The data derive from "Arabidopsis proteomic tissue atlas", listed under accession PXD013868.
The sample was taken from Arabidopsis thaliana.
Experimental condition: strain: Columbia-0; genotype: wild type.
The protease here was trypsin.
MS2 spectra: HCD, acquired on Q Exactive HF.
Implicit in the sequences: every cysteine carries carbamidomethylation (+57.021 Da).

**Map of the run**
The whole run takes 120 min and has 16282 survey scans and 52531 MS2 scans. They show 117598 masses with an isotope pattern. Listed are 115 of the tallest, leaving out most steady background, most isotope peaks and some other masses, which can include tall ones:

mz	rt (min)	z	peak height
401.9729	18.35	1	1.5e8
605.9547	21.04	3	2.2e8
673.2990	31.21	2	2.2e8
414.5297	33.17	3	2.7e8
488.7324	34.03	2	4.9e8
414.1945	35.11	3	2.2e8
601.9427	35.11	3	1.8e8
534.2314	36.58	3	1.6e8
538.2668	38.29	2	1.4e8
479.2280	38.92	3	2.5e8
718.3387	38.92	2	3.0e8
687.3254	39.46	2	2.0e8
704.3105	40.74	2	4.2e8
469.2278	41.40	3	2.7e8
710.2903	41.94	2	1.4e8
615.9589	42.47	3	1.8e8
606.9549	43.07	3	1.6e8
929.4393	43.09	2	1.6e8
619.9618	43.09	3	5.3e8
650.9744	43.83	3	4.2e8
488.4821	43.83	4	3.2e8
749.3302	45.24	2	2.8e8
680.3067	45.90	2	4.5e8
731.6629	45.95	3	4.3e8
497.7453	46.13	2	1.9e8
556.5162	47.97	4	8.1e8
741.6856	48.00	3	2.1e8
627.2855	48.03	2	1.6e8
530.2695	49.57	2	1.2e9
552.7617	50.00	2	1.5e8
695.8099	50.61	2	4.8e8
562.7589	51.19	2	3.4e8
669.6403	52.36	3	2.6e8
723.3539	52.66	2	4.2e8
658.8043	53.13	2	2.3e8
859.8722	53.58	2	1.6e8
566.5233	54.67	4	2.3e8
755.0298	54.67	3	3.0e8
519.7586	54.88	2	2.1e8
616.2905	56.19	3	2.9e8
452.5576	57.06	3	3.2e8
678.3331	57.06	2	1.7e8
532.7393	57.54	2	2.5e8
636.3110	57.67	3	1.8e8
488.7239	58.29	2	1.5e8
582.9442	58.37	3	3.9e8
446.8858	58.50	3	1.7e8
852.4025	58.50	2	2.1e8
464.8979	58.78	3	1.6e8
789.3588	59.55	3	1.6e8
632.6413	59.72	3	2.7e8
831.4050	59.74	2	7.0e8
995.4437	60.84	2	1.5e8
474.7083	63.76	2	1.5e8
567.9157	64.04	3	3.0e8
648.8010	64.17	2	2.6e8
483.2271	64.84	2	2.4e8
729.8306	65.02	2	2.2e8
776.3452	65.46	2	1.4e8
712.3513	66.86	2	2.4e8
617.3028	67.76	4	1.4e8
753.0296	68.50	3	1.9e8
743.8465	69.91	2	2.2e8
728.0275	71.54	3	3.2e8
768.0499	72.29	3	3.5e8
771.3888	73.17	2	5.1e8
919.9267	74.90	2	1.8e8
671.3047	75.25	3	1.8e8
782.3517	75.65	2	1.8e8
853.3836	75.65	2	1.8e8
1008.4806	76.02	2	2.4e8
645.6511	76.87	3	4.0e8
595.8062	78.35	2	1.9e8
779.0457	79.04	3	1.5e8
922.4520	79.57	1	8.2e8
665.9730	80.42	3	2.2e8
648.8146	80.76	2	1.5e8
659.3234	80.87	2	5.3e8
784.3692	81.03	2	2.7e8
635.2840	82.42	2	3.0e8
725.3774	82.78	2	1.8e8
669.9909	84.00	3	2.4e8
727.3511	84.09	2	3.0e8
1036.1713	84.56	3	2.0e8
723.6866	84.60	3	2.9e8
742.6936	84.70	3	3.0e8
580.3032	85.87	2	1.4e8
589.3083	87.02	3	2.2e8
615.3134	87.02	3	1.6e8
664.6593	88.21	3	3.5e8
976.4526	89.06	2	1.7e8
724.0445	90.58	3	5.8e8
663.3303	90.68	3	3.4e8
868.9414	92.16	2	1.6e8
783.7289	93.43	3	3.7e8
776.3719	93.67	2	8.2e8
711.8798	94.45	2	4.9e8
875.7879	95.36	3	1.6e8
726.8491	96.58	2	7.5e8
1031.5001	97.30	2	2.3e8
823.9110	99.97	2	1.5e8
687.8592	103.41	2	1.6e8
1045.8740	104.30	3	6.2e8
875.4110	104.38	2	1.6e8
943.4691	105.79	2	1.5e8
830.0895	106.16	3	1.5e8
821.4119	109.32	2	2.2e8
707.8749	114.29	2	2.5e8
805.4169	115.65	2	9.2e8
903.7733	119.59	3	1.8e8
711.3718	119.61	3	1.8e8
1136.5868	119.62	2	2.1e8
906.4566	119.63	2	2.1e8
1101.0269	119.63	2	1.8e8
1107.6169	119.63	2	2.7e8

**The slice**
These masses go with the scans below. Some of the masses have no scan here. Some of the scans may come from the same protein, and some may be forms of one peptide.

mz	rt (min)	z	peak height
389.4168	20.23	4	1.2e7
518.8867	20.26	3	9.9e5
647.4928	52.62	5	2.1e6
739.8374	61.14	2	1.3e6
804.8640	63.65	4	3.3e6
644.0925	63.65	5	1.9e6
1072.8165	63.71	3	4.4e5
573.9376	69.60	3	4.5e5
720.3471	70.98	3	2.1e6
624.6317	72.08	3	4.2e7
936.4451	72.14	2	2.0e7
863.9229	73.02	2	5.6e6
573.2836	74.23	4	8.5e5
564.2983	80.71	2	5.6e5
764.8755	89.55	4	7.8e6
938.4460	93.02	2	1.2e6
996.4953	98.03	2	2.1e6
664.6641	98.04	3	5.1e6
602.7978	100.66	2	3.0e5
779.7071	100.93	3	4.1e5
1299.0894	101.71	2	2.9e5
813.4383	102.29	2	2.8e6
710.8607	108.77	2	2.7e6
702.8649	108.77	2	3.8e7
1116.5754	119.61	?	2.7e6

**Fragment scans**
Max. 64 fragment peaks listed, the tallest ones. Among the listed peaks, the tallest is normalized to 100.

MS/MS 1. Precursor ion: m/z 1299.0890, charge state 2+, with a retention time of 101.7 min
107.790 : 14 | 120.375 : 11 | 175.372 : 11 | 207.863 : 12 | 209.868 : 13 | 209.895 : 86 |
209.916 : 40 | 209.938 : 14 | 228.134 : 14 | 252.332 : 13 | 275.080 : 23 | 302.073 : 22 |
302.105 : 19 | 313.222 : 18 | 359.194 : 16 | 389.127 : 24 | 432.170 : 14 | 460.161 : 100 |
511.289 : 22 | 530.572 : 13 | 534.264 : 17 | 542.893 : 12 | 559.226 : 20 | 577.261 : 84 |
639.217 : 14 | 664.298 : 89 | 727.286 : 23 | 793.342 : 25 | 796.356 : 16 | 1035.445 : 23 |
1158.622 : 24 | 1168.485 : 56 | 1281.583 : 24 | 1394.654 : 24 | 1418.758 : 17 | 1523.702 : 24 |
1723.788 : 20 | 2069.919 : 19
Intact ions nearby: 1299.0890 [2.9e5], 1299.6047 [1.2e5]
Suggested sequence: CNNAVNAESIELLNEEFDNCIK selected as M+1
Assignment confidence: almost certain, 98%
Peak identities:
534.264 y4+
796.356 y6+
1168.485 y9+
1281.583 y10+
1394.654 y11+
1523.702 y12+
1723.788 y14+
275.080 b2+
389.127 b3+
460.161 b4+
559.226 b5+
727.286 b7-NH3+

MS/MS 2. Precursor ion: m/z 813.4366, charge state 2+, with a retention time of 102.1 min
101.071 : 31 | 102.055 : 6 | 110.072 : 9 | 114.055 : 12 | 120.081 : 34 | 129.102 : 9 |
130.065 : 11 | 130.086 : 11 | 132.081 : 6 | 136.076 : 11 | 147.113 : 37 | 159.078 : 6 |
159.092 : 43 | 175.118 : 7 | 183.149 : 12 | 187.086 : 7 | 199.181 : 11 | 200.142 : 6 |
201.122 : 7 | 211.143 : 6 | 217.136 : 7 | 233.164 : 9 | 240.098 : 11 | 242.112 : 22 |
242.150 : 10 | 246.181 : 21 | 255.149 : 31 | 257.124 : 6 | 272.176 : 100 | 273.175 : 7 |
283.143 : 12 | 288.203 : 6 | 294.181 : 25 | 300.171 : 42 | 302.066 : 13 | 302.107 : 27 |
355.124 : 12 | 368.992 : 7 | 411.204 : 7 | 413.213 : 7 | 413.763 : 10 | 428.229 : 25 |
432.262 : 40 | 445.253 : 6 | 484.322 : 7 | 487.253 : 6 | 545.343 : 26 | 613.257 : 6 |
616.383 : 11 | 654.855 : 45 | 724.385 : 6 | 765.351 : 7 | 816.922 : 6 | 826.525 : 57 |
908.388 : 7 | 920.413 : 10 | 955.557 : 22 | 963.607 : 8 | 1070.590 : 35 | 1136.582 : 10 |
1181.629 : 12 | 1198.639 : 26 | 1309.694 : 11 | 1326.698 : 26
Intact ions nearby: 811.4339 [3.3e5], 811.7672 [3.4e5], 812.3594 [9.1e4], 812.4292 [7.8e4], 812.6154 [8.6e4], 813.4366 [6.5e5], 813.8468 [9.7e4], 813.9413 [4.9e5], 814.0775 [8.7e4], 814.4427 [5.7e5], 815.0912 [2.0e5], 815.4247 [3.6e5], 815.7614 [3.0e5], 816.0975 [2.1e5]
Suggested sequence: WLQQDEPIALWVK
Assignment confidence: almost certain, 99%
Peak identities:
147.113 y1+
246.181 y2+
432.262 y3+
545.343 y4+
616.383 y5+
826.525 y7+
413.763 y7++
955.557 y8+
1070.590 y9+
1198.639 y10+
1326.698 y11+
300.171 b2+
428.229 b3+
129.102 y1-H2O+
130.086 y1-NH3+
1181.629 y10-NH3+
1309.694 y11-NH3+
654.855 y11-H2O++
411.204 b3-NH3+
272.176 a2+
183.149 int PI-CO
211.143 int PI
242.150 int LQ
257.124 int QQ
101.071 immonium Q
102.055 immonium E
159.092 immonium W

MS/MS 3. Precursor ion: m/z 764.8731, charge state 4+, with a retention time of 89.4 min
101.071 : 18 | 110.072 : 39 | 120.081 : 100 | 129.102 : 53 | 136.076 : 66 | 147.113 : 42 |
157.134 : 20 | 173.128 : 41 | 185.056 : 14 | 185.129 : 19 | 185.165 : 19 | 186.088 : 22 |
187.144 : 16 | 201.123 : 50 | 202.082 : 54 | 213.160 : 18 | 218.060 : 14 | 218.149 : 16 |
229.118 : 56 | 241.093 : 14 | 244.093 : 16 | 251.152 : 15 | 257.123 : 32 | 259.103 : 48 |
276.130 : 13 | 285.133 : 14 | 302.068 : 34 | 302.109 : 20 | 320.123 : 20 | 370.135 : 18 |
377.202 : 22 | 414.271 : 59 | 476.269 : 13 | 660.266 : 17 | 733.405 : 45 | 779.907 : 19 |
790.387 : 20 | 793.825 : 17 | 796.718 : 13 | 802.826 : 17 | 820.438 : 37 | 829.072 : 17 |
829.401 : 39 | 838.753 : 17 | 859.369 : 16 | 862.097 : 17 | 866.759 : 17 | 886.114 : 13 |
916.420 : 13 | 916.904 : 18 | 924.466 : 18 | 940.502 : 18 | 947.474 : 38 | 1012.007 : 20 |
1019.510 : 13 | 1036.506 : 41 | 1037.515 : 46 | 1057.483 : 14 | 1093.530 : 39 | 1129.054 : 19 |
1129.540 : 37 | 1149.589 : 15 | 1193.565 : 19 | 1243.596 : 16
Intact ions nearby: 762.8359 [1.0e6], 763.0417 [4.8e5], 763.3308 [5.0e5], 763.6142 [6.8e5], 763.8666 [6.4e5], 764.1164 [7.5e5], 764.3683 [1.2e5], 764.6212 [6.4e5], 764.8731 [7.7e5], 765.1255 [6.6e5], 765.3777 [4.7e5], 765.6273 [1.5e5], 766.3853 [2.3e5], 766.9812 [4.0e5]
Suggested sequence: SNGQALVEAYEYTAHSSVAHSYYLPVAK selected as M+1
Assignment confidence: about even, 60%
Alternatives: SNGQ[+0.9840]ALVEAYEYTAHSSVAHSYYLPVAK [about even, 40%]
Deamidation and a 13C precursor both add about 1 Da.
Peak identities (first sequence):
147.113 y1+
218.149 y2+
414.271 y4+
940.502 y8+
779.907 y14++
947.474 y17++
1012.007 y18++
1093.530 y19++
1129.054 y20++
1193.565 y21++
829.072 y22+++
866.759 y23+++
202.082 b2+
259.103 b3+
129.102 y1-H2O+
201.123 y2-NH3+
185.056 b2-NH3+
241.093 b3-H2O+
370.135 b4-NH3+
257.123 int GQA
101.071 immonium Q
110.072 immonium H
136.076 immonium Y
829.401 y22+++ isotope

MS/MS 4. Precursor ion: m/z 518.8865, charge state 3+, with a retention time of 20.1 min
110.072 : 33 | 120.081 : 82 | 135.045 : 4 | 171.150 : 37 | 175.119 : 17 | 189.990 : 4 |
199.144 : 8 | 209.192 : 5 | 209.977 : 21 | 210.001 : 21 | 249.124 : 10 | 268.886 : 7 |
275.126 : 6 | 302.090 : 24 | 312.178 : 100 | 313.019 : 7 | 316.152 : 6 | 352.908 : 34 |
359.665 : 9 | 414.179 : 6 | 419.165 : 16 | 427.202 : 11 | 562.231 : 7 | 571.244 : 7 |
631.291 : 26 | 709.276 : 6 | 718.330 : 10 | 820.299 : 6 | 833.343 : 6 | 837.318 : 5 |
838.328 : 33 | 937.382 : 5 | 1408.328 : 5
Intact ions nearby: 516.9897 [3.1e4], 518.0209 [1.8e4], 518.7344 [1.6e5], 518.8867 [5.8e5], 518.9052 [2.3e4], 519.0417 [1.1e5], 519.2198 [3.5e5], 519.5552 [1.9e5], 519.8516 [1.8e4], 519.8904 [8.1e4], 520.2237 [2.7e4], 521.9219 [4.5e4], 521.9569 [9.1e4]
Suggested sequence: FEHHGNDSGFDHR
Assignment confidence: almost certain, 99%
Peak identities:
175.119 y1+
312.178 y2+
427.202 y3+
631.291 y5+
316.152 y5++
718.330 y6+
359.665 y6++
833.343 y7+
571.244 y10++
414.179 b3+
837.318 b7+
419.165 b7++
562.231 y10-H2O++
820.299 b7-NH3+
249.124 a2+
275.126 int HH
110.072 immonium H
120.081 immonium F

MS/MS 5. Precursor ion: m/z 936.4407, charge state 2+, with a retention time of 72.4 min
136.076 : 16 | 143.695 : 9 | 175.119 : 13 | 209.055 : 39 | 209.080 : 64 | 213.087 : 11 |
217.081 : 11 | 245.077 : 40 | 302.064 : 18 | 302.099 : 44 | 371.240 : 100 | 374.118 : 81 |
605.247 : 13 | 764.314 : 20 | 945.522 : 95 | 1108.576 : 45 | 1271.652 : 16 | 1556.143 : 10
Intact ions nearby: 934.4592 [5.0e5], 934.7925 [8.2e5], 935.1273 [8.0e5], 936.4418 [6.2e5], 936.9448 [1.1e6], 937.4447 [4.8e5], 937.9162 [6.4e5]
Suggested sequence: DEEINYYPSKFDPVR
Assignment confidence: almost certain, 99%
Peak identities:
175.119 y1+
371.240 y3+
945.522 y8+
1108.576 y9+
1271.652 y10+
245.077 b2+
374.118 b3+
764.314 b6+
217.081 a2+
213.087 int DP
136.076 immonium Y

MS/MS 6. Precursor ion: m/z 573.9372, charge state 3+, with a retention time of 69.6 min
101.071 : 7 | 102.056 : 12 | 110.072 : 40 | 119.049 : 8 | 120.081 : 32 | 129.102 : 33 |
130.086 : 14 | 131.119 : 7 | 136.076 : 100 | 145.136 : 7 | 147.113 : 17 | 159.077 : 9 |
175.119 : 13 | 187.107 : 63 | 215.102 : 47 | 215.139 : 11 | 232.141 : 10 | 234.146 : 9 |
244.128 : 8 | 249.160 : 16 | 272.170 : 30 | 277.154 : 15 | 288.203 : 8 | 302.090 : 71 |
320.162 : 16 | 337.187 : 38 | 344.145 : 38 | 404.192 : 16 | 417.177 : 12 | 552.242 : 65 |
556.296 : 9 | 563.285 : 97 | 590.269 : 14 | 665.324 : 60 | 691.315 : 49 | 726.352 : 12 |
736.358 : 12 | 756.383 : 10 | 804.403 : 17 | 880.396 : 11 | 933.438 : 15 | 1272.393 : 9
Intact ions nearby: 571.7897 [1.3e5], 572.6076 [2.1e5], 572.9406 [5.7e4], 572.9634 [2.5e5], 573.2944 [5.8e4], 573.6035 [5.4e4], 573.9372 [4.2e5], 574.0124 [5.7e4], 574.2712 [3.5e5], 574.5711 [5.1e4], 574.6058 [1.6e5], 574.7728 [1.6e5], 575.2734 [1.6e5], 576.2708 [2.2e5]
Suggested sequence: DLHDAIASGNYPEW[+3.9949]K
Assignment confidence: highly likely, 90%
Peak identities:
147.113 y1+
337.187 y2+
563.285 y4+
726.352 y5+
552.242 b5+
665.324 b6+
736.358 b7+
129.102 y1-H2O+
130.086 y1-NH3+
320.162 y2-NH3+
880.396 y7-NH3+
159.077 int AS
417.177 int PEW[+3.9949]
102.056 immonium E
110.072 immonium H
136.076 immonium Y

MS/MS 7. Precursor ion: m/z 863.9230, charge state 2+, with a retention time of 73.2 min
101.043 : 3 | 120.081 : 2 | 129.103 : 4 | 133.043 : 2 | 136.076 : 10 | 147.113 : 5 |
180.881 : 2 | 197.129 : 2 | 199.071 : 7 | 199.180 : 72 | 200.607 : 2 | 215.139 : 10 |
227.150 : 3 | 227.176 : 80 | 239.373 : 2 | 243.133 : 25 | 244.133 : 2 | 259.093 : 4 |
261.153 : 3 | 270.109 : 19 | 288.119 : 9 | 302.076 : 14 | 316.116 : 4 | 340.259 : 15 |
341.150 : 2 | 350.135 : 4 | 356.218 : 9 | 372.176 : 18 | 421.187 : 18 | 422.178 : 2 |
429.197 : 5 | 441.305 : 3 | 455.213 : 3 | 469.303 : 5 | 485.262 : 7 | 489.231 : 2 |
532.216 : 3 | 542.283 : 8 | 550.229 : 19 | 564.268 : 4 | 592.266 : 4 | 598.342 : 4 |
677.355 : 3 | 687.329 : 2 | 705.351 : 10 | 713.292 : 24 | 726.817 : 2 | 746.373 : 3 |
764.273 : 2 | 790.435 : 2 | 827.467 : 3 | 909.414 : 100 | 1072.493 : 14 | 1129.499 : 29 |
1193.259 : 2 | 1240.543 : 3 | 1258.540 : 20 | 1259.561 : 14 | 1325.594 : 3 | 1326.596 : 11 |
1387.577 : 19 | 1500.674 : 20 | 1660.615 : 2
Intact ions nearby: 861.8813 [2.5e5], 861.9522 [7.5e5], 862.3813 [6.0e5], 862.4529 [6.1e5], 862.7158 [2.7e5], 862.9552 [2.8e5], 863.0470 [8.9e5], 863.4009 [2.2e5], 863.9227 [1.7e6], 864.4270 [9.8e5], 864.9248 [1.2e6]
Suggested sequence: IILEEGYPVYECNK
Assignment confidence: almost certain, 99%
Peak identities:
147.113 y1+
261.153 y2+
421.187 y3+
550.229 y4+
713.292 y5+
909.414 y7+
455.213 y7++
1129.499 y9+
1258.540 y10+
1387.577 y11+
1500.674 y12+
227.176 b2+
340.259 b3+
469.303 b4+
598.342 b5+
129.103 y1-H2O+
244.133 y2-NH3+
532.216 y4-H2O+
1240.543 y10-H2O+
199.180 a2+
441.305 a4+
197.129 int PV
215.139 int LE-CO
243.133 int LE
259.093 int EE
316.116 int EEG
350.135 int EGY
356.218 int ILE
372.176 int LEE
429.197 int LEEG
485.262 int ILEE
489.231 int PVYE
133.043 immonium C(cam)
136.076 immonium Y

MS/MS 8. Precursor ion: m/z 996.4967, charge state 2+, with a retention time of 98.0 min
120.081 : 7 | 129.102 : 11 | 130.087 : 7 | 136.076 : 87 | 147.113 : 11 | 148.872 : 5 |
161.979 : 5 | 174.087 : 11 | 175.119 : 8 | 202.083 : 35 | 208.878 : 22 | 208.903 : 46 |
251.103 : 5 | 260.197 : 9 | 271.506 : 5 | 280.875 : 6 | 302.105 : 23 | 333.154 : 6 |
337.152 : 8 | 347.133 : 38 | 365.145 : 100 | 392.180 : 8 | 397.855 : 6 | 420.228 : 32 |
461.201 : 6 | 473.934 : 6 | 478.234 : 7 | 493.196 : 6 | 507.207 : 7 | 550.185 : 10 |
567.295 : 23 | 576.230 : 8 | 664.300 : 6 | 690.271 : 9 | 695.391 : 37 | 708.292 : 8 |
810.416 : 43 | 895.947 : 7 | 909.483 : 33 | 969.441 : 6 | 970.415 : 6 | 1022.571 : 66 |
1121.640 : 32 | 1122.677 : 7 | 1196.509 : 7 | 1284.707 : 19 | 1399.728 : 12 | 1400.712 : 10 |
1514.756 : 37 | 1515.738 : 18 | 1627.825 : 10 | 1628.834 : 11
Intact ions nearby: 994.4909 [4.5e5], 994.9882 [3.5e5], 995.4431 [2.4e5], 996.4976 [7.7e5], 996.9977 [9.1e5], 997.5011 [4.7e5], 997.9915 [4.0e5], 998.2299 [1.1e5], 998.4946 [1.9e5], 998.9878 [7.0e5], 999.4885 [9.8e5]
Suggested sequence: NSYLDDYVLVDKFCLK
Assignment confidence: almost certain, 99%
Peak identities:
147.113 y1+
260.197 y2+
420.228 y3+
567.295 y4+
695.391 y5+
810.416 y6+
909.483 y7+
1022.571 y8+
1121.640 y9+
1284.707 y10+
1399.728 y11+
1514.756 y12+
1627.825 y13+
895.947 y14++
202.083 b2+
365.145 b3+
478.234 b4+
970.415 b8+
129.102 y1-H2O+
130.087 y1-NH3+
347.133 b3-H2O+
461.201 b4-NH3+
576.230 b5-NH3+
690.271 b6-H2O+
174.087 a2+
337.152 a3+
251.103 int SY
392.180 int YLD
493.196 int DDYV
507.207 int YLDD
120.081 immonium F
136.076 immonium Y
1628.834 y13+ isotope

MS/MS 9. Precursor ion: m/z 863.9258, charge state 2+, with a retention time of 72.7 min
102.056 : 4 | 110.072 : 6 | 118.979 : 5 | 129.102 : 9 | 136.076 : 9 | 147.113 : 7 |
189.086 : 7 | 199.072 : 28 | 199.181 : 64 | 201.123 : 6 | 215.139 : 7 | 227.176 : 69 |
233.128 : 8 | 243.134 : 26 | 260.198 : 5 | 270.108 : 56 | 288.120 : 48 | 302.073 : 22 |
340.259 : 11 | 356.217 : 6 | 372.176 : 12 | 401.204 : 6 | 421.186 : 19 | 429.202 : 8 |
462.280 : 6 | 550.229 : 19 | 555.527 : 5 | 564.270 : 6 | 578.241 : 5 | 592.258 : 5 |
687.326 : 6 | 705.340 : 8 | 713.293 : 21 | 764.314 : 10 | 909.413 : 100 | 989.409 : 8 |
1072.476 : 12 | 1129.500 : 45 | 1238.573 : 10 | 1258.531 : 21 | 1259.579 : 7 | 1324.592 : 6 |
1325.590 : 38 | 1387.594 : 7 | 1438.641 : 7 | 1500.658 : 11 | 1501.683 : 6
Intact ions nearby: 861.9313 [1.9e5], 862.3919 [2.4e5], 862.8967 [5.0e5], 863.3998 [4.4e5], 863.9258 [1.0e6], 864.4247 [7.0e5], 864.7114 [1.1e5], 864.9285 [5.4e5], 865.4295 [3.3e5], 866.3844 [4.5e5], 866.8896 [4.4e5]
Same precursor as scan 7. Shared peaks include that scan's y3+, y4+, y5+, y7+, y9+, y10+, y11+ and y12+.
Suggested sequence: IILEEGYPVYECNK
Assignment confidence: almost certain, 99%
Peak identities:
147.113 y1+
421.186 y3+
550.229 y4+
713.293 y5+
909.413 y7+
1072.476 y8+
1129.500 y9+
1258.531 y10+
1387.594 y11+
1500.658 y12+
227.176 b2+
340.259 b3+
129.102 y1-H2O+
199.181 a2+
215.139 int LE-CO
243.134 int LE
356.217 int ILE
372.176 int LEE
102.056 immonium E
136.076 immonium Y

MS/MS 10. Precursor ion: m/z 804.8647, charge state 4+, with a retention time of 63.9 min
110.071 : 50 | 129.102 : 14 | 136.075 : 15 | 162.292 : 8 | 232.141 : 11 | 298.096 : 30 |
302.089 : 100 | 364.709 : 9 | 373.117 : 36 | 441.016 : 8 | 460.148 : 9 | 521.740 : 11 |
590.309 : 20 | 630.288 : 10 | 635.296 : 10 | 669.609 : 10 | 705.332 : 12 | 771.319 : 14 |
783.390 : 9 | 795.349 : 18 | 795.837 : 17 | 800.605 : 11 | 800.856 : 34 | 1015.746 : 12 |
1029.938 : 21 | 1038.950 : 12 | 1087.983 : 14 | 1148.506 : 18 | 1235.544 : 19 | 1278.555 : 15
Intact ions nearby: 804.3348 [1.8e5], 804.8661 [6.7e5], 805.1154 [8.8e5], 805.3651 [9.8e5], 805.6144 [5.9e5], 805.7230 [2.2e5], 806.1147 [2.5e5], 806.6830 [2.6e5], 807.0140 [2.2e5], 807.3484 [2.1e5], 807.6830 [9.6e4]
Suggested sequence: HCFGKPSEVVQSNTEHTEEDVTDQMVGR
Assignment confidence: highly likely, 90%
Peak identities:
232.141 y2+
590.309 y5+
705.332 y6+
1278.555 y11+
1087.983 y19++
298.096 b2+
630.288 b5+
521.740 b9++
635.296 b11++
771.319 b20+++
1029.938 y18-NH3++
800.605 precursor-NH3++++
110.071 immonium H
800.856 precursor-NH3++++ isotope

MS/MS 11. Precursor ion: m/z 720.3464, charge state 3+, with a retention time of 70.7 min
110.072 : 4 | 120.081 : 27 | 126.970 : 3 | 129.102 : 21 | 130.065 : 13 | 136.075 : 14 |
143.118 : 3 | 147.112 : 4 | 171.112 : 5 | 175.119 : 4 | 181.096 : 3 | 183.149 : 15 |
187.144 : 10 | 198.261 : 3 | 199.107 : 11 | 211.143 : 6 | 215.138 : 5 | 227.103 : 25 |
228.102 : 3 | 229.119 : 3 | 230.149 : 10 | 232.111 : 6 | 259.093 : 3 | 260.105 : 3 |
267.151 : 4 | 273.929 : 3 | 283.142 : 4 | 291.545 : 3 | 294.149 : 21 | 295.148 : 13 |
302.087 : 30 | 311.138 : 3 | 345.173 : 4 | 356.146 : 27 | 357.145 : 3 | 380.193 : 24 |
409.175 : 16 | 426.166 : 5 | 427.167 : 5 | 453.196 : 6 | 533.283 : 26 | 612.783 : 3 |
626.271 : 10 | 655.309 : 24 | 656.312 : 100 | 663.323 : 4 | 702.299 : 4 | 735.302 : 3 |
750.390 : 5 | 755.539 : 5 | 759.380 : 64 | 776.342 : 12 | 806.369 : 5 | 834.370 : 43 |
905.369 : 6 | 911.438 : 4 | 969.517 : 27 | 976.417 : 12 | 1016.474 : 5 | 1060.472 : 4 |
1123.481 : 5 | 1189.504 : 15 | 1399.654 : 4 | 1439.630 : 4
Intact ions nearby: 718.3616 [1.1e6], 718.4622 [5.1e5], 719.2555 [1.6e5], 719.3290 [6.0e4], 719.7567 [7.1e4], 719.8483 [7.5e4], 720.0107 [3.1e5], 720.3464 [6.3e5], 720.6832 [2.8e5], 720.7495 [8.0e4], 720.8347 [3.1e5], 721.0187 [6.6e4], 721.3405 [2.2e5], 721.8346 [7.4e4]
Suggested sequence: AHPQGDEVPEEPLPEPFNR selected as M+1
Assignment confidence: highly likely, 90%
Peak identities:
175.119 y1+
533.283 y4+
759.380 y6+
380.193 y6++
969.517 y8+
735.302 b7+
834.370 b8+
1060.472 b10+
1189.504 b11+
1399.654 b13+
409.175 b8-NH3++
283.142 int PQG
356.146 int PEE
453.196 int PEEP
110.072 immonium H
120.081 immonium F

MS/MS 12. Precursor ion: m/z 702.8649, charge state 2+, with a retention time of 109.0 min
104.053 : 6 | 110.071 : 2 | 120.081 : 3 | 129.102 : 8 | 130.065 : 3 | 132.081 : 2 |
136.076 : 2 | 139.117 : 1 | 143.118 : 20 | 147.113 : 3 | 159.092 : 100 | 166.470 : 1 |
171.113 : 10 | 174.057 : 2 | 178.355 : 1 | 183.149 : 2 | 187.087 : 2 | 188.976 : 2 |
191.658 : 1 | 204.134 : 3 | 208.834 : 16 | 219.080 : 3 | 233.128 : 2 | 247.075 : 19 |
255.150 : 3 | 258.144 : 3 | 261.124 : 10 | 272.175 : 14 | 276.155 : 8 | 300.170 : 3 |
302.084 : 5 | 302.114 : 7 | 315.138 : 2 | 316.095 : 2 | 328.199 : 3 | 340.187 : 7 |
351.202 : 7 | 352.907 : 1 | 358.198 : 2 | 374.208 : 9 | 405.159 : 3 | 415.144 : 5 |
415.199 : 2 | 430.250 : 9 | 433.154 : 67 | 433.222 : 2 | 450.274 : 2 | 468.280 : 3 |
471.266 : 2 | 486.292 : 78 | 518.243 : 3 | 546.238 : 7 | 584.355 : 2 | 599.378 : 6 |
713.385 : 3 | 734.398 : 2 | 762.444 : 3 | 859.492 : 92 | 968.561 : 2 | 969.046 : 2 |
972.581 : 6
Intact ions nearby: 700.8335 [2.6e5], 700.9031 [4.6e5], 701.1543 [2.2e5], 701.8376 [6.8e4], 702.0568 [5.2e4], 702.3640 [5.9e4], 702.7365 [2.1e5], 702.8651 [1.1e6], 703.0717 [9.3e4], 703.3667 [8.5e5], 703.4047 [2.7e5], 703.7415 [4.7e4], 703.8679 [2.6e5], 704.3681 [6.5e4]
Suggested sequence: MDWLPYIPIEK
Assignment confidence: almost certain, 99%
Peak identities:
147.113 y1+
276.155 y2+
486.292 y4+
599.378 y5+
762.444 y6+
859.492 y7+
430.250 y7++
972.581 y8+
247.075 b2+
433.154 b3+
546.238 b4+
129.102 y1-H2O+
258.144 y2-H2O+
468.280 y4-H2O+
415.144 b3-H2O+
219.080 a2+
405.159 a3+
518.243 a4+
233.128 int PY-CO
261.124 int PY
272.175 int WL-CO
300.170 int WL
302.114 int DW
340.187 int PIE
374.208 int LPY
415.199 int DWL
713.385 int PYIPIE
104.053 immonium M
136.076 immonium Y
159.092 immonium W

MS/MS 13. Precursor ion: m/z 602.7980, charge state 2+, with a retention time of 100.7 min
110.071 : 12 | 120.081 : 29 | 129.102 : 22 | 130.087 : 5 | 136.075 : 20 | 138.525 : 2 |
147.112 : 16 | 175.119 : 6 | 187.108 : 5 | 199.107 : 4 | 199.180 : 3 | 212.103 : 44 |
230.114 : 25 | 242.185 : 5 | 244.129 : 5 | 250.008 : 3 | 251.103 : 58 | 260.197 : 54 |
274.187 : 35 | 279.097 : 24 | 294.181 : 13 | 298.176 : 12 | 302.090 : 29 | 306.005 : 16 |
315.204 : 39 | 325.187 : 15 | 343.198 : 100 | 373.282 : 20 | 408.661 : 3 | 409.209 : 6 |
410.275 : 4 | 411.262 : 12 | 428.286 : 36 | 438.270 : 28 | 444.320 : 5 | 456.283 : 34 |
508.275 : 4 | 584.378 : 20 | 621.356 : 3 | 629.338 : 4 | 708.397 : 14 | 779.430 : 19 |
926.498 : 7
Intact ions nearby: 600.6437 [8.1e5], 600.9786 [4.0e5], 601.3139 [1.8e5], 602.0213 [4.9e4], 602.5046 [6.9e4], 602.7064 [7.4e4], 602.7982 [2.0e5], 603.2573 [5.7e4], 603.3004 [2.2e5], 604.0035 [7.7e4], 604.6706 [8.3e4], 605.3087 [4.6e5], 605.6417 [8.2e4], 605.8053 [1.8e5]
Suggested sequence: DYFASLVDFK
Assignment confidence: almost certain, 99%
Peak identities:
147.112 y1+
294.181 y2+
409.209 y3+
508.275 y4+
621.356 y5+
708.397 y6+
779.430 y7+
926.498 y8+
279.097 b2+
129.102 y1-H2O+
130.087 y1-NH3+
251.103 a2+
120.081 immonium F
136.075 immonium Y

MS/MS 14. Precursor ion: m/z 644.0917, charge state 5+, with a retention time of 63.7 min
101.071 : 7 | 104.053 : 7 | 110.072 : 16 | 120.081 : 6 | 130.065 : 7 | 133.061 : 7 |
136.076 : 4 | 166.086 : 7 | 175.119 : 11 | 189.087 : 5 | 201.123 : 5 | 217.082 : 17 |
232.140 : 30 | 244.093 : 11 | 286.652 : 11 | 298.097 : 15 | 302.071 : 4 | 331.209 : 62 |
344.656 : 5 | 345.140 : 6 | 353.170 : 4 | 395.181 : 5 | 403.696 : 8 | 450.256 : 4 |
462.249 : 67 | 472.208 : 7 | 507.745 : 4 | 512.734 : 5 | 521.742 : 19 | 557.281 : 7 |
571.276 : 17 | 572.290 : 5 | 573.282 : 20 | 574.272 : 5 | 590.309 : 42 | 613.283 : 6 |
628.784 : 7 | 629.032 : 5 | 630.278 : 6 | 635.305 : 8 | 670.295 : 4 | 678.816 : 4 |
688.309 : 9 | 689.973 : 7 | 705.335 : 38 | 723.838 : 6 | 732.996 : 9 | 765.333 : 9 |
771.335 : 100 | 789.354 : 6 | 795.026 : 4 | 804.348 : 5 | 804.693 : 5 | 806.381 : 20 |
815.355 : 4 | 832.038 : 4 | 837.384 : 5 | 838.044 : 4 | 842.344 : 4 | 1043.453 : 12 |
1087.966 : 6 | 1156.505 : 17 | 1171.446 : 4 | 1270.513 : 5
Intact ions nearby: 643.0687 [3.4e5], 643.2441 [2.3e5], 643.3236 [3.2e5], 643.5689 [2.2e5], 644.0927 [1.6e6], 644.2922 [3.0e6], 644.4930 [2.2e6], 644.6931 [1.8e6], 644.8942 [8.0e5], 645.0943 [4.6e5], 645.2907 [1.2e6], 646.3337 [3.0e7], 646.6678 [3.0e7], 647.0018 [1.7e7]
The same neutral mass as scan 10, at another charge and at about the same time. The peaks in common include scan 10's b2+, b5+, b9++, b11++, b20+++, y2+, y5+ and y6+.
Suggested sequence: HCFGKPSEVVQSNTEHTEEDVTDQMVGR
Assignment confidence: almost certain, 99%
Peak identities:
175.119 y1+
232.140 y2+
331.209 y3+
462.249 y4+
590.309 y5+
705.335 y6+
353.170 y6++
806.381 y7+
403.696 y7++
298.097 b2+
630.278 b5+
472.208 b8++
521.742 b9++
571.276 b10++
635.305 b11++
678.816 b12++
613.283 b16+++
689.973 b18+++
732.996 b19+++
1156.505 b20++
771.335 b20+++
804.348 b21+++
838.044 b22+++
573.282 y5-NH3+
688.309 y6-NH3+
344.656 y6-NH3++
789.354 y7-NH3+
395.181 y7-NH3++
512.734 b9-H2O++
189.087 int SE-CO
201.123 int VT
217.082 int SE
244.093 int DQ
345.140 int NTE
101.071 immonium Q
104.053 immonium M
110.072 immonium H
120.081 immonium F

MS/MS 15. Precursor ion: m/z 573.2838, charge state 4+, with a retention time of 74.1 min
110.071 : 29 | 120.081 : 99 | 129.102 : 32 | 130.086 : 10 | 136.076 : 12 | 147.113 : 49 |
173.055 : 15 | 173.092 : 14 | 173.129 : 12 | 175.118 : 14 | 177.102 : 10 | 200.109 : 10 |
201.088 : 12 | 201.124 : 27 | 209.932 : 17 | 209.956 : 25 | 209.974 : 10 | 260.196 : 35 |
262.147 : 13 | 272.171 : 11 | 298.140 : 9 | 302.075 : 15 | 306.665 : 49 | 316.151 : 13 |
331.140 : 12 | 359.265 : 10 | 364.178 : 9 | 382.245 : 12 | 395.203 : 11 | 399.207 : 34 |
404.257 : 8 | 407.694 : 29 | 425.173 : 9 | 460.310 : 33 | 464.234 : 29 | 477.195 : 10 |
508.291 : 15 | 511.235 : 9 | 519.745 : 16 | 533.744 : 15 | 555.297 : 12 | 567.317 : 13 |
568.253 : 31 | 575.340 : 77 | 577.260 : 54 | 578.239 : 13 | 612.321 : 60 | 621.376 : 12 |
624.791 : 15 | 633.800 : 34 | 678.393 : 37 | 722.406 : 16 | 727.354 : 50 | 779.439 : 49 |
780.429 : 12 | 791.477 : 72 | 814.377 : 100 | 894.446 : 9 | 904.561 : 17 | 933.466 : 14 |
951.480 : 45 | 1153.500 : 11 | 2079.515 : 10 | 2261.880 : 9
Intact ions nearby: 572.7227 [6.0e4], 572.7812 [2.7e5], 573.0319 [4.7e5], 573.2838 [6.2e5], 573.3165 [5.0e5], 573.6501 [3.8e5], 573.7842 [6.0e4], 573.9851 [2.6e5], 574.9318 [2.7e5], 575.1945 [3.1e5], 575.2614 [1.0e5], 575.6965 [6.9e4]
Suggested sequence: AEKDHEENLSLAGDGFDTVIK selected as M+2
Assignment confidence: almost certain, 99%
Peak identities:
147.113 y1+
260.196 y2+
359.265 y3+
460.310 y4+
575.340 y5+
722.406 y6+
779.439 y7+
894.446 y8+
951.480 y9+
201.088 b2+
477.195 b8++
533.744 b9++
1153.500 b10+
577.260 b10++
633.800 b11++
129.102 y1-H2O+
130.086 y1-NH3+
933.466 y9-H2O+
568.253 b10-H2O++
624.791 b11-H2O++
173.092 a2+
173.055 int GD
173.129 int LS-CO
201.124 int LS
298.140 int DTV-H2O
316.151 int DTV
110.071 immonium H
120.081 immonium F

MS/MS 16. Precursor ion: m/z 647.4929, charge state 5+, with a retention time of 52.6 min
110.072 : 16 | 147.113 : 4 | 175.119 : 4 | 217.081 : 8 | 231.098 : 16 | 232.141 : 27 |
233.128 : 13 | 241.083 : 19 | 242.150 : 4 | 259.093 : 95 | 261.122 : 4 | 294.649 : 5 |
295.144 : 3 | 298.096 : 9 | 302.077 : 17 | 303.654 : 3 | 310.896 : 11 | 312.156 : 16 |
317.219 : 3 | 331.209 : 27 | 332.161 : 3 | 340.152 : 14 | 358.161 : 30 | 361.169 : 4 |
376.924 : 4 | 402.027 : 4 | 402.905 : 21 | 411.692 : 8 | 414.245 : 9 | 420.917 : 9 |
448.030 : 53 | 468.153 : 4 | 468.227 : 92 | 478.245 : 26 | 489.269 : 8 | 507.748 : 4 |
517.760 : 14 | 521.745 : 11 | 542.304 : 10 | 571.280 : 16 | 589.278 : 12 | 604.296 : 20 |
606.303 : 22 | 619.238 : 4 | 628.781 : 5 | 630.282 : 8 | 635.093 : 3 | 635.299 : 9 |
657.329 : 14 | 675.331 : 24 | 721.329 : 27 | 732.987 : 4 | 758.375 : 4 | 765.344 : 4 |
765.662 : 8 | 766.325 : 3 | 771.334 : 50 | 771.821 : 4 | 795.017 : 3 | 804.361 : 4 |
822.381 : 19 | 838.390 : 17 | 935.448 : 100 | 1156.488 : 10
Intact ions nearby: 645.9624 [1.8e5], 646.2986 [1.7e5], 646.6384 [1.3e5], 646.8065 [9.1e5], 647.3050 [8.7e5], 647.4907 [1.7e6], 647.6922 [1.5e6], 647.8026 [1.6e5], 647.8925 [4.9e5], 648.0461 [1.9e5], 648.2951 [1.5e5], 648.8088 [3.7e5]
Suggested sequence: HCFGKPSEVVQSNTEHTEEDVTDQM[+15.9949]VGR selected as M+1
Assignment confidence: almost certain, 98%
Peak identities:
175.119 y1+
232.141 y2+
331.209 y3+
478.245 y4+
606.303 y5+
303.654 y5++
721.329 y6+
361.169 y6++
822.381 y7+
411.692 y7++
298.096 b2+
630.282 b5+
521.745 b9++
571.280 b10++
635.299 b11++
732.987 b19+++
1156.488 b20++
771.334 b20+++
804.361 b21+++
414.245 y4-CH4SO+
542.304 y5-CH4SO+
589.278 y5-NH3+
295.144 y5-NH3++
657.329 y6-CH4SO+
758.375 y7-CH4SO+
110.072 immonium H

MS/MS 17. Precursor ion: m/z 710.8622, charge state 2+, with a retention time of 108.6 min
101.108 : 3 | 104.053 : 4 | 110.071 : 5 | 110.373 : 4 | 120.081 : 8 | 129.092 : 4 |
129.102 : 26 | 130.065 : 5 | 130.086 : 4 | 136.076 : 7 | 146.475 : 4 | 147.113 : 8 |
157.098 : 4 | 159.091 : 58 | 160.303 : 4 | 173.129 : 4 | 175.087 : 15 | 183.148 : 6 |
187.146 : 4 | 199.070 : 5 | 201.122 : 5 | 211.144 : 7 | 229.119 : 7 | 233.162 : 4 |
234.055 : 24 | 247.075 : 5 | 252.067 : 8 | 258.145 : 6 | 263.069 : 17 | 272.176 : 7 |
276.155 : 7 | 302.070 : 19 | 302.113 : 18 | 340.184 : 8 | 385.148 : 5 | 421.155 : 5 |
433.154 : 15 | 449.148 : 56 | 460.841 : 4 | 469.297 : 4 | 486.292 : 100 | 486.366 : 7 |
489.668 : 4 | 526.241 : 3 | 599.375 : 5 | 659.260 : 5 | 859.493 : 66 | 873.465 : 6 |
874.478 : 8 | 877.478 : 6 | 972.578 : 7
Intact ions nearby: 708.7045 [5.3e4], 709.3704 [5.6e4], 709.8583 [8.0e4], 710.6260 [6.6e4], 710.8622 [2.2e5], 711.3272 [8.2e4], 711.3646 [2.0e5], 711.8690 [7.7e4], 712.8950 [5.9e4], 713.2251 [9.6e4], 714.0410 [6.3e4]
Against scan 12, the neutral mass is about 15.99 Da heavier. Shared peaks include that scan's y1+, y2+, y4+, y5+, y7+ and y8+. Moved by the same mass: that scan's b2+ to 263.069, b3+ to 449.148.
Suggested sequence: M[+15.9949]DWLPYIPIEK
Assignment confidence: almost certain, 99%
Peak identities:
147.113 y1+
276.155 y2+
486.292 y4+
599.375 y5+
859.493 y7+
972.578 y8+
263.069 b2+
449.148 b3+
129.102 y1-H2O+
130.086 y1-NH3+
258.145 y2-H2O+
199.070 b2-CH4SO+
385.148 b3-CH4SO+
421.155 a3+
183.148 int LP-CO
211.144 int LP
302.113 int DW
340.184 int PIE
101.108 immonium K
104.053 immonium M
136.076 immonium Y
159.091 immonium W

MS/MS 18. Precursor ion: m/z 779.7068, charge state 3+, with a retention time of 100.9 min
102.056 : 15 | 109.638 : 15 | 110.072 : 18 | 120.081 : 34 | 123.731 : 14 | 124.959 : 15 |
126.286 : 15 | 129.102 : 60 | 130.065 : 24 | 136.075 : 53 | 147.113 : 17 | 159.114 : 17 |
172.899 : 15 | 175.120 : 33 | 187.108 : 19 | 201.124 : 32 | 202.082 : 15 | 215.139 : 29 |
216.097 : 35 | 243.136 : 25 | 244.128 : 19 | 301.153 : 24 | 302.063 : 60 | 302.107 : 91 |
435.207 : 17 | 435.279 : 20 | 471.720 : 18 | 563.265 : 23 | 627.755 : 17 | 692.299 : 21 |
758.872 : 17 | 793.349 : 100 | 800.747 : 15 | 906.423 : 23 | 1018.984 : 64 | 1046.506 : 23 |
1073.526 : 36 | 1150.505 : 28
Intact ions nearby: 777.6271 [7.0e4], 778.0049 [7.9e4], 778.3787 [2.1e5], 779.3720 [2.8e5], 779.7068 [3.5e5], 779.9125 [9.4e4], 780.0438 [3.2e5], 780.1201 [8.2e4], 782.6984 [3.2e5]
Suggested sequence: NSVTADRESLIDEITEQMER selected as M+1
Assignment confidence: almost certain, 99%
Peak identities:
175.120 y1+
435.207 y3+
563.265 y4+
692.299 y5+
793.349 y6+
906.423 y7+
1150.505 y9+
202.082 b2+
301.153 b3+
1073.526 b10+
471.720 b9-H2O++
102.056 immonium E

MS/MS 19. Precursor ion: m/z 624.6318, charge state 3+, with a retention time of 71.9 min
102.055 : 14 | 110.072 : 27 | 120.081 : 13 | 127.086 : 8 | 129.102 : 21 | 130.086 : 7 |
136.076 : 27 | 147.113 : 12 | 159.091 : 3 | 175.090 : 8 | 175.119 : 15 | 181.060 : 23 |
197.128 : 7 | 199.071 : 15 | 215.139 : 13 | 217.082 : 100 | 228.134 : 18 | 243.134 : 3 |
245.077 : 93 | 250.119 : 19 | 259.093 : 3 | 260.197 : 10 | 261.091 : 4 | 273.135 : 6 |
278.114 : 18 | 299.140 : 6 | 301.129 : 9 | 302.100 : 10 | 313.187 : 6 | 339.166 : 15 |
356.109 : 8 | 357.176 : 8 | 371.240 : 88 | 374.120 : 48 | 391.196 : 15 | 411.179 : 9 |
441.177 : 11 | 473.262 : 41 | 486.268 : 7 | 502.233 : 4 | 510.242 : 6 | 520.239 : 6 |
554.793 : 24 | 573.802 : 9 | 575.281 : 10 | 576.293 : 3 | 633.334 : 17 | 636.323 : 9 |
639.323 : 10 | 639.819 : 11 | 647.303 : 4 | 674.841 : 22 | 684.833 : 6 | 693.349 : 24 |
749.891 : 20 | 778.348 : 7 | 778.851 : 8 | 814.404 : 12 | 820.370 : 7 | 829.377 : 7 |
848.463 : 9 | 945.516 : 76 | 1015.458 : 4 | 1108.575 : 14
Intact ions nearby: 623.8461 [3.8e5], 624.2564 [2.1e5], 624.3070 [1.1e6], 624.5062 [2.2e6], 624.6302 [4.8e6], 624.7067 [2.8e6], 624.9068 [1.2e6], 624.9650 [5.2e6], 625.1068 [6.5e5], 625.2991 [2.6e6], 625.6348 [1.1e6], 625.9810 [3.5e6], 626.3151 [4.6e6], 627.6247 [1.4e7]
Same neutral mass as scan 5, in a different charge state and at about the same time. Recurring here: scan 5's b2+, b3+, y1+, y3+, y8+ and y9+.
Suggested sequence: DEEINYYPSKFDPVR
Assignment confidence: almost certain, 99%
Peak identities:
175.119 y1+
371.240 y3+
486.268 y4+
633.334 y5+
848.463 y7+
945.516 y8+
473.262 y8++
1108.575 y9+
554.793 y9++
636.323 y10++
693.349 y11++
749.891 y12++
814.404 y13++
245.077 b2+
374.120 b3+
684.833 y11-NH3++
356.109 b3-H2O+
217.082 a2+
197.128 int PV
215.139 int EI-CO
228.134 int IN
243.134 int EI
250.119 int NY-CO
259.093 int EE
278.114 int NY
313.187 int PSK
339.166 int EIN-H2O
357.176 int EIN
391.196 int INY
441.177 int NYY
520.239 int EINY
575.281 int PSKFD
102.055 immonium E
120.081 immonium F
136.076 immonium Y

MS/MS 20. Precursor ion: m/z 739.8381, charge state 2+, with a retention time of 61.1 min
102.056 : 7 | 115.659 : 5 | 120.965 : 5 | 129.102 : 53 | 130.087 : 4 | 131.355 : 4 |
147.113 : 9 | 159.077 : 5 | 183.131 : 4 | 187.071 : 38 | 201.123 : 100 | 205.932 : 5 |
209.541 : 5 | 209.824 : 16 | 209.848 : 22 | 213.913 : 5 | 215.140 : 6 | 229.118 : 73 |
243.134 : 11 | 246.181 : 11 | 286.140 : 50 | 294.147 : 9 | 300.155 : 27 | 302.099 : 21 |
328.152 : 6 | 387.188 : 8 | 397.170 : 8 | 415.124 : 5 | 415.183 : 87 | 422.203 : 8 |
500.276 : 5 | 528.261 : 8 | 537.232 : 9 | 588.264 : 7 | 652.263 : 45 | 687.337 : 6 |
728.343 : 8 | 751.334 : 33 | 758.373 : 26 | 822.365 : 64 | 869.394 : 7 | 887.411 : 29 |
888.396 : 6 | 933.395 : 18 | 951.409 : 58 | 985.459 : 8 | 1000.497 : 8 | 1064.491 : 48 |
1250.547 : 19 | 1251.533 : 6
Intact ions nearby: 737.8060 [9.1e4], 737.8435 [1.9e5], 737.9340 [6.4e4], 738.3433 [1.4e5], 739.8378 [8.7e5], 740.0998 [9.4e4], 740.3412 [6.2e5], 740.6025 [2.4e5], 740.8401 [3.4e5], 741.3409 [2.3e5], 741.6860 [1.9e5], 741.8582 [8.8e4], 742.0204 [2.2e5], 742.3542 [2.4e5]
Suggested sequence: DLGEIEAVDDQM[+15.9949]K
Assignment confidence: almost certain, 99%
Peak identities:
147.113 y1+
294.147 y2+
422.203 y3+
537.232 y4+
652.263 y5+
751.334 y6+
822.365 y7+
951.409 y8+
1064.491 y9+
1250.547 y11+
229.118 b2+
286.140 b3+
415.183 b4+
528.261 b5+
728.343 b7+
129.102 y1-H2O+
130.087 y1-NH3+
887.411 y8-CH4SO+
933.395 y8-H2O+
1000.497 y9-CH4SO+
588.264 y10-H2O++
397.170 b4-H2O+
201.123 a2+
387.188 a4+
159.077 int GE-CO
187.071 int GE
215.140 int EI-CO
243.134 int EI
300.155 int LGE
102.056 immonium E

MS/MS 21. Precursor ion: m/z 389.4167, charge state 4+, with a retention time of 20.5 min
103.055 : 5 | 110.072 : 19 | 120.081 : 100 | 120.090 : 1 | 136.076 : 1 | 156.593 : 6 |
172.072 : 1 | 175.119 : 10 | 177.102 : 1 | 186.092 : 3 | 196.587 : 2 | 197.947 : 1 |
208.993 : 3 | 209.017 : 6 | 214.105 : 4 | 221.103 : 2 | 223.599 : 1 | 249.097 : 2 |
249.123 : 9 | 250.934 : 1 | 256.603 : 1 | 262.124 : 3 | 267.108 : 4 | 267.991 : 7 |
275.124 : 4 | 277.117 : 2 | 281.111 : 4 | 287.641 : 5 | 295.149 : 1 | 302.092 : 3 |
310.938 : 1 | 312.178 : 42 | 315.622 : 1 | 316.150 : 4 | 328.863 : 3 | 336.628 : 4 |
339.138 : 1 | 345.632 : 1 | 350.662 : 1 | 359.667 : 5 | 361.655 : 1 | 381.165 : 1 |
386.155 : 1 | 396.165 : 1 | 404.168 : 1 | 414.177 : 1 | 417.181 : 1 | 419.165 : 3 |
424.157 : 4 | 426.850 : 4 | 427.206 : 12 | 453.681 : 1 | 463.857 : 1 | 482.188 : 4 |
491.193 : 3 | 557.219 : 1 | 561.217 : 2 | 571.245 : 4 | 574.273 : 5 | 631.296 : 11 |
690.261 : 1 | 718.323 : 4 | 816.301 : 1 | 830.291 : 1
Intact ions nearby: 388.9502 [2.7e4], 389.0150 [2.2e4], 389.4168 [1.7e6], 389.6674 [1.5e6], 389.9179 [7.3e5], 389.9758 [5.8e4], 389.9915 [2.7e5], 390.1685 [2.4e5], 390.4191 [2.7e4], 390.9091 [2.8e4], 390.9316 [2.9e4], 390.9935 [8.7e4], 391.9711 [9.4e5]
The same neutral mass as scan 4, at another charge and at about the same time. The peaks in common include that scan's y1+, y2+, y3+, y5+, y5++, y6+, y6++ and y10++.
Suggested sequence: FEHHGNDSGFDHR
Assignment confidence: almost certain, 99%
Peak identities:
175.119 y1+
312.178 y2+
156.593 y2++
427.206 y3+
214.105 y3++
574.273 y4+
287.641 y4++
631.296 y5+
316.150 y5++
718.323 y6+
359.667 y6++
417.181 y7++
571.245 y10++
381.165 y10+++
426.850 y11+++
277.117 b2+
414.177 b3+
361.655 b6++
419.165 b7++
491.193 b9++
295.149 y2-NH3+
350.662 y6-H2O++
396.165 b3-H2O+
453.681 b8-H2O++
482.188 b9-H2O++
249.123 a2+
172.072 int GN
249.097 int EH-H2O
267.108 int EH
275.124 int HH
386.155 int EHH-H2O
404.168 int EHH
424.157 int HGND
110.072 immonium H
120.081 immonium F

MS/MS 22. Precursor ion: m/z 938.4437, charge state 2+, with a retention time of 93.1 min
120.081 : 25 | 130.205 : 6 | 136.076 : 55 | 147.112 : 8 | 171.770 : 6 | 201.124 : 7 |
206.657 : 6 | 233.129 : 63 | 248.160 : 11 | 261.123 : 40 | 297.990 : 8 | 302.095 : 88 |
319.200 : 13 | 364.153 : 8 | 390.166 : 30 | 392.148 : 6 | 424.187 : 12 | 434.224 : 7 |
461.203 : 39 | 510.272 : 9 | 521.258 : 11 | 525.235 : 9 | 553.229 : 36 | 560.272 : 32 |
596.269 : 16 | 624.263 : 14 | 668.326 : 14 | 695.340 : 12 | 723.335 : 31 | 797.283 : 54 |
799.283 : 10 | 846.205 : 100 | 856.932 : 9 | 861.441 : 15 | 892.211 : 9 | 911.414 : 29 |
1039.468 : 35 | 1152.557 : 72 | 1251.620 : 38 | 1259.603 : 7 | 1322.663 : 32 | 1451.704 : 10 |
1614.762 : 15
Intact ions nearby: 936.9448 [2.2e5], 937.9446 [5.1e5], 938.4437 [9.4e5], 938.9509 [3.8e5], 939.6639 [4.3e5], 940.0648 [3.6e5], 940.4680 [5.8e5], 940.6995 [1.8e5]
Suggested sequence: YPYEAVLQNEFSDATK selected as M+1
Assignment confidence: almost certain, 99%
Peak identities:
147.112 y1+
248.160 y2+
319.200 y3+
434.224 y4+
521.258 y5+
668.326 y6+
911.414 y8+
1039.468 y9+
1152.557 y10+
1251.620 y11+
1322.663 y12+
1451.704 y13+
1614.762 y14+
261.123 b2+
424.187 b3+
553.229 b4+
624.263 b5+
723.335 b6+
233.129 a2+
525.235 a4+
596.269 a5+
695.340 a6+
364.153 int YEA
390.166 int PYE
461.203 int PYEA
560.272 int PYEAV
120.081 immonium F
136.076 immonium Y

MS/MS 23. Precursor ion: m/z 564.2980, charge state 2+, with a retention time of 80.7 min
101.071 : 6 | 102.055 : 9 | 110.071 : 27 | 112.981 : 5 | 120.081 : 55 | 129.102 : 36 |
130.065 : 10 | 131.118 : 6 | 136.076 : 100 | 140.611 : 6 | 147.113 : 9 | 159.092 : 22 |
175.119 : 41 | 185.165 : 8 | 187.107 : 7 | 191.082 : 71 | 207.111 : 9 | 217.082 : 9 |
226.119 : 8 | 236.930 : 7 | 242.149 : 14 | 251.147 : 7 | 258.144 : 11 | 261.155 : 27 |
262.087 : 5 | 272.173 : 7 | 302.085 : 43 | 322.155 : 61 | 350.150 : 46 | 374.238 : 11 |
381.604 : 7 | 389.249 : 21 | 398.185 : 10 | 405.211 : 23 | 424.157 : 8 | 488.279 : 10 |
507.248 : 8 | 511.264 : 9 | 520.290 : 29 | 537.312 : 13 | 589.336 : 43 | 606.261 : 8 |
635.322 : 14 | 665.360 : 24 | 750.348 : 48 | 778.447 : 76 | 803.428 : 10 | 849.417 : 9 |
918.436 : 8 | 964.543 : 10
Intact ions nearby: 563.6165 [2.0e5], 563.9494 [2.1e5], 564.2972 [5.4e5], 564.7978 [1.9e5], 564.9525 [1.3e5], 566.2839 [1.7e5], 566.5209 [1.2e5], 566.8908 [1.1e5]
Suggested sequence: YWIQYLNK
Assignment confidence: almost certain, 99%
Peak identities:
147.113 y1+
261.155 y2+
374.238 y3+
537.312 y4+
665.360 y5+
778.447 y6+
964.543 y7+
350.150 b2+
129.102 y1-H2O+
849.417 b6-H2O+
322.155 a2+
405.211 int IQY
101.071 immonium Q
136.076 immonium Y
159.092 immonium W

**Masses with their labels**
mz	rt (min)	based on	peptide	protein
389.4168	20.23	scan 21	FEHHGNDSGFDHR	APD2
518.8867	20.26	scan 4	FEHHGNDSGFDHR	APD2
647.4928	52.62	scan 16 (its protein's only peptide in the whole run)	HCFGKPSEVVQSNTEHTEEDVTDQM[+15.9949]VGR selected as M+1	Mal d 1-associated protein (Q9SJ60) (rests on one peptide)
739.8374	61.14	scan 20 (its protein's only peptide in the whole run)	DLGEIEAVDDQM[+15.9949]K	DABB1 (rests on one peptide)
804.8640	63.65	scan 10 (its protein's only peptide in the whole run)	HCFGKPSEVVQSNTEHTEEDVTDQMVGR	Mal d 1-associated protein (Q9SJ60) (rests on one peptide)
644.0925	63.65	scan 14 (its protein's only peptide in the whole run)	HCFGKPSEVVQSNTEHTEEDVTDQMVGR	Mal d 1-associated protein (Q9SJ60) (rests on one peptide)
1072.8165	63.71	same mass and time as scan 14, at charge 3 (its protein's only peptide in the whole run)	HCFGKPSEVVQSNTEHTEEDVTDQMVGR	Mal d 1-associated protein (Q9SJ60) (rests on one peptide)
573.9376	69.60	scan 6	DLHDAIASGNYPEW[+3.9949]K	CAT3
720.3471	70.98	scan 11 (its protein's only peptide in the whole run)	AHPQGDEVPEEPLPEPFNR selected as M+1	CDT1A (rests on one peptide)
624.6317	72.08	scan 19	DEEINYYPSKFDPVR	CAT3
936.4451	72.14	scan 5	DEEINYYPSKFDPVR	CAT3
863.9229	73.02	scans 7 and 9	IILEEGYPVYECNK	SUVR5
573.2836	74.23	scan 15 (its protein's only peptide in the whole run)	AEKDHEENLSLAGDGFDTVIK selected as M+2	PER50 (rests on one peptide)
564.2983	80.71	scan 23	YWIQYLNK	APD2
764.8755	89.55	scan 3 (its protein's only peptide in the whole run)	SNGQALVEAYEYTAHSSVAHSYYLPVAK selected as M+1 (uncertain)	PDIL5-4 (rests on one peptide)
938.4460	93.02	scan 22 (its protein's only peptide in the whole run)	YPYEAVLQNEFSDATK selected as M+1	ABCG1 (rests on one peptide)
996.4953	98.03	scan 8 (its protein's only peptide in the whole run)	NSYLDDYVLVDKFCLK	Mitochondrial inner membrane protease subunit 2 (A0A7G2EGM3) (rests on one peptide)
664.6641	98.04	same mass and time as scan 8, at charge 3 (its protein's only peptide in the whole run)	NSYLDDYVLVDKFCLK	Mitochondrial inner membrane protease subunit 2 (A0A7G2EGM3) (rests on one peptide)
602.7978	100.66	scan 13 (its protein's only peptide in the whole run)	DYFASLVDFK	SEC3B (rests on one peptide)
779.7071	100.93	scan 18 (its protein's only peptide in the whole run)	NSVTADRESLIDEITEQMER selected as M+1	ALA11 (rests on one peptide)
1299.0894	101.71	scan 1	CNNAVNAESIELLNEEFDNCIK selected as M+1	SUVR5
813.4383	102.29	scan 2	WLQQDEPIALWVK	SUVR5
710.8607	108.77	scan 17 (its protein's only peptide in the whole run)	M[+15.9949]DWLPYIPIEK	HIT4 (rests on one peptide)
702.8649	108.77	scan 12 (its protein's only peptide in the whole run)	MDWLPYIPIEK	HIT4 (rests on one peptide)
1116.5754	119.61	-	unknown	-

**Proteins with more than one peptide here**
- Scans 1, 2, 7 and 9: 3 peptides of Histone-lysine N-methyltransferase SUVR5 (SUVR5, O64827). These scans cover residues 63-75, 236-257 and 1192-1205 of its 1382 residues.
- Scans 4, 21 and 23: 2 peptides of E3 ubiquitin-protein ligase APD2 (APD2, Q6DBH0). These scans cover residues 26-38 and 162-169 of its 444 residues.
- Scans 5, 6 and 19: 2 peptides of Catalase-3 (CAT3, Q42547). These scans cover residues 254-268 and 387-401 of its 492 residues.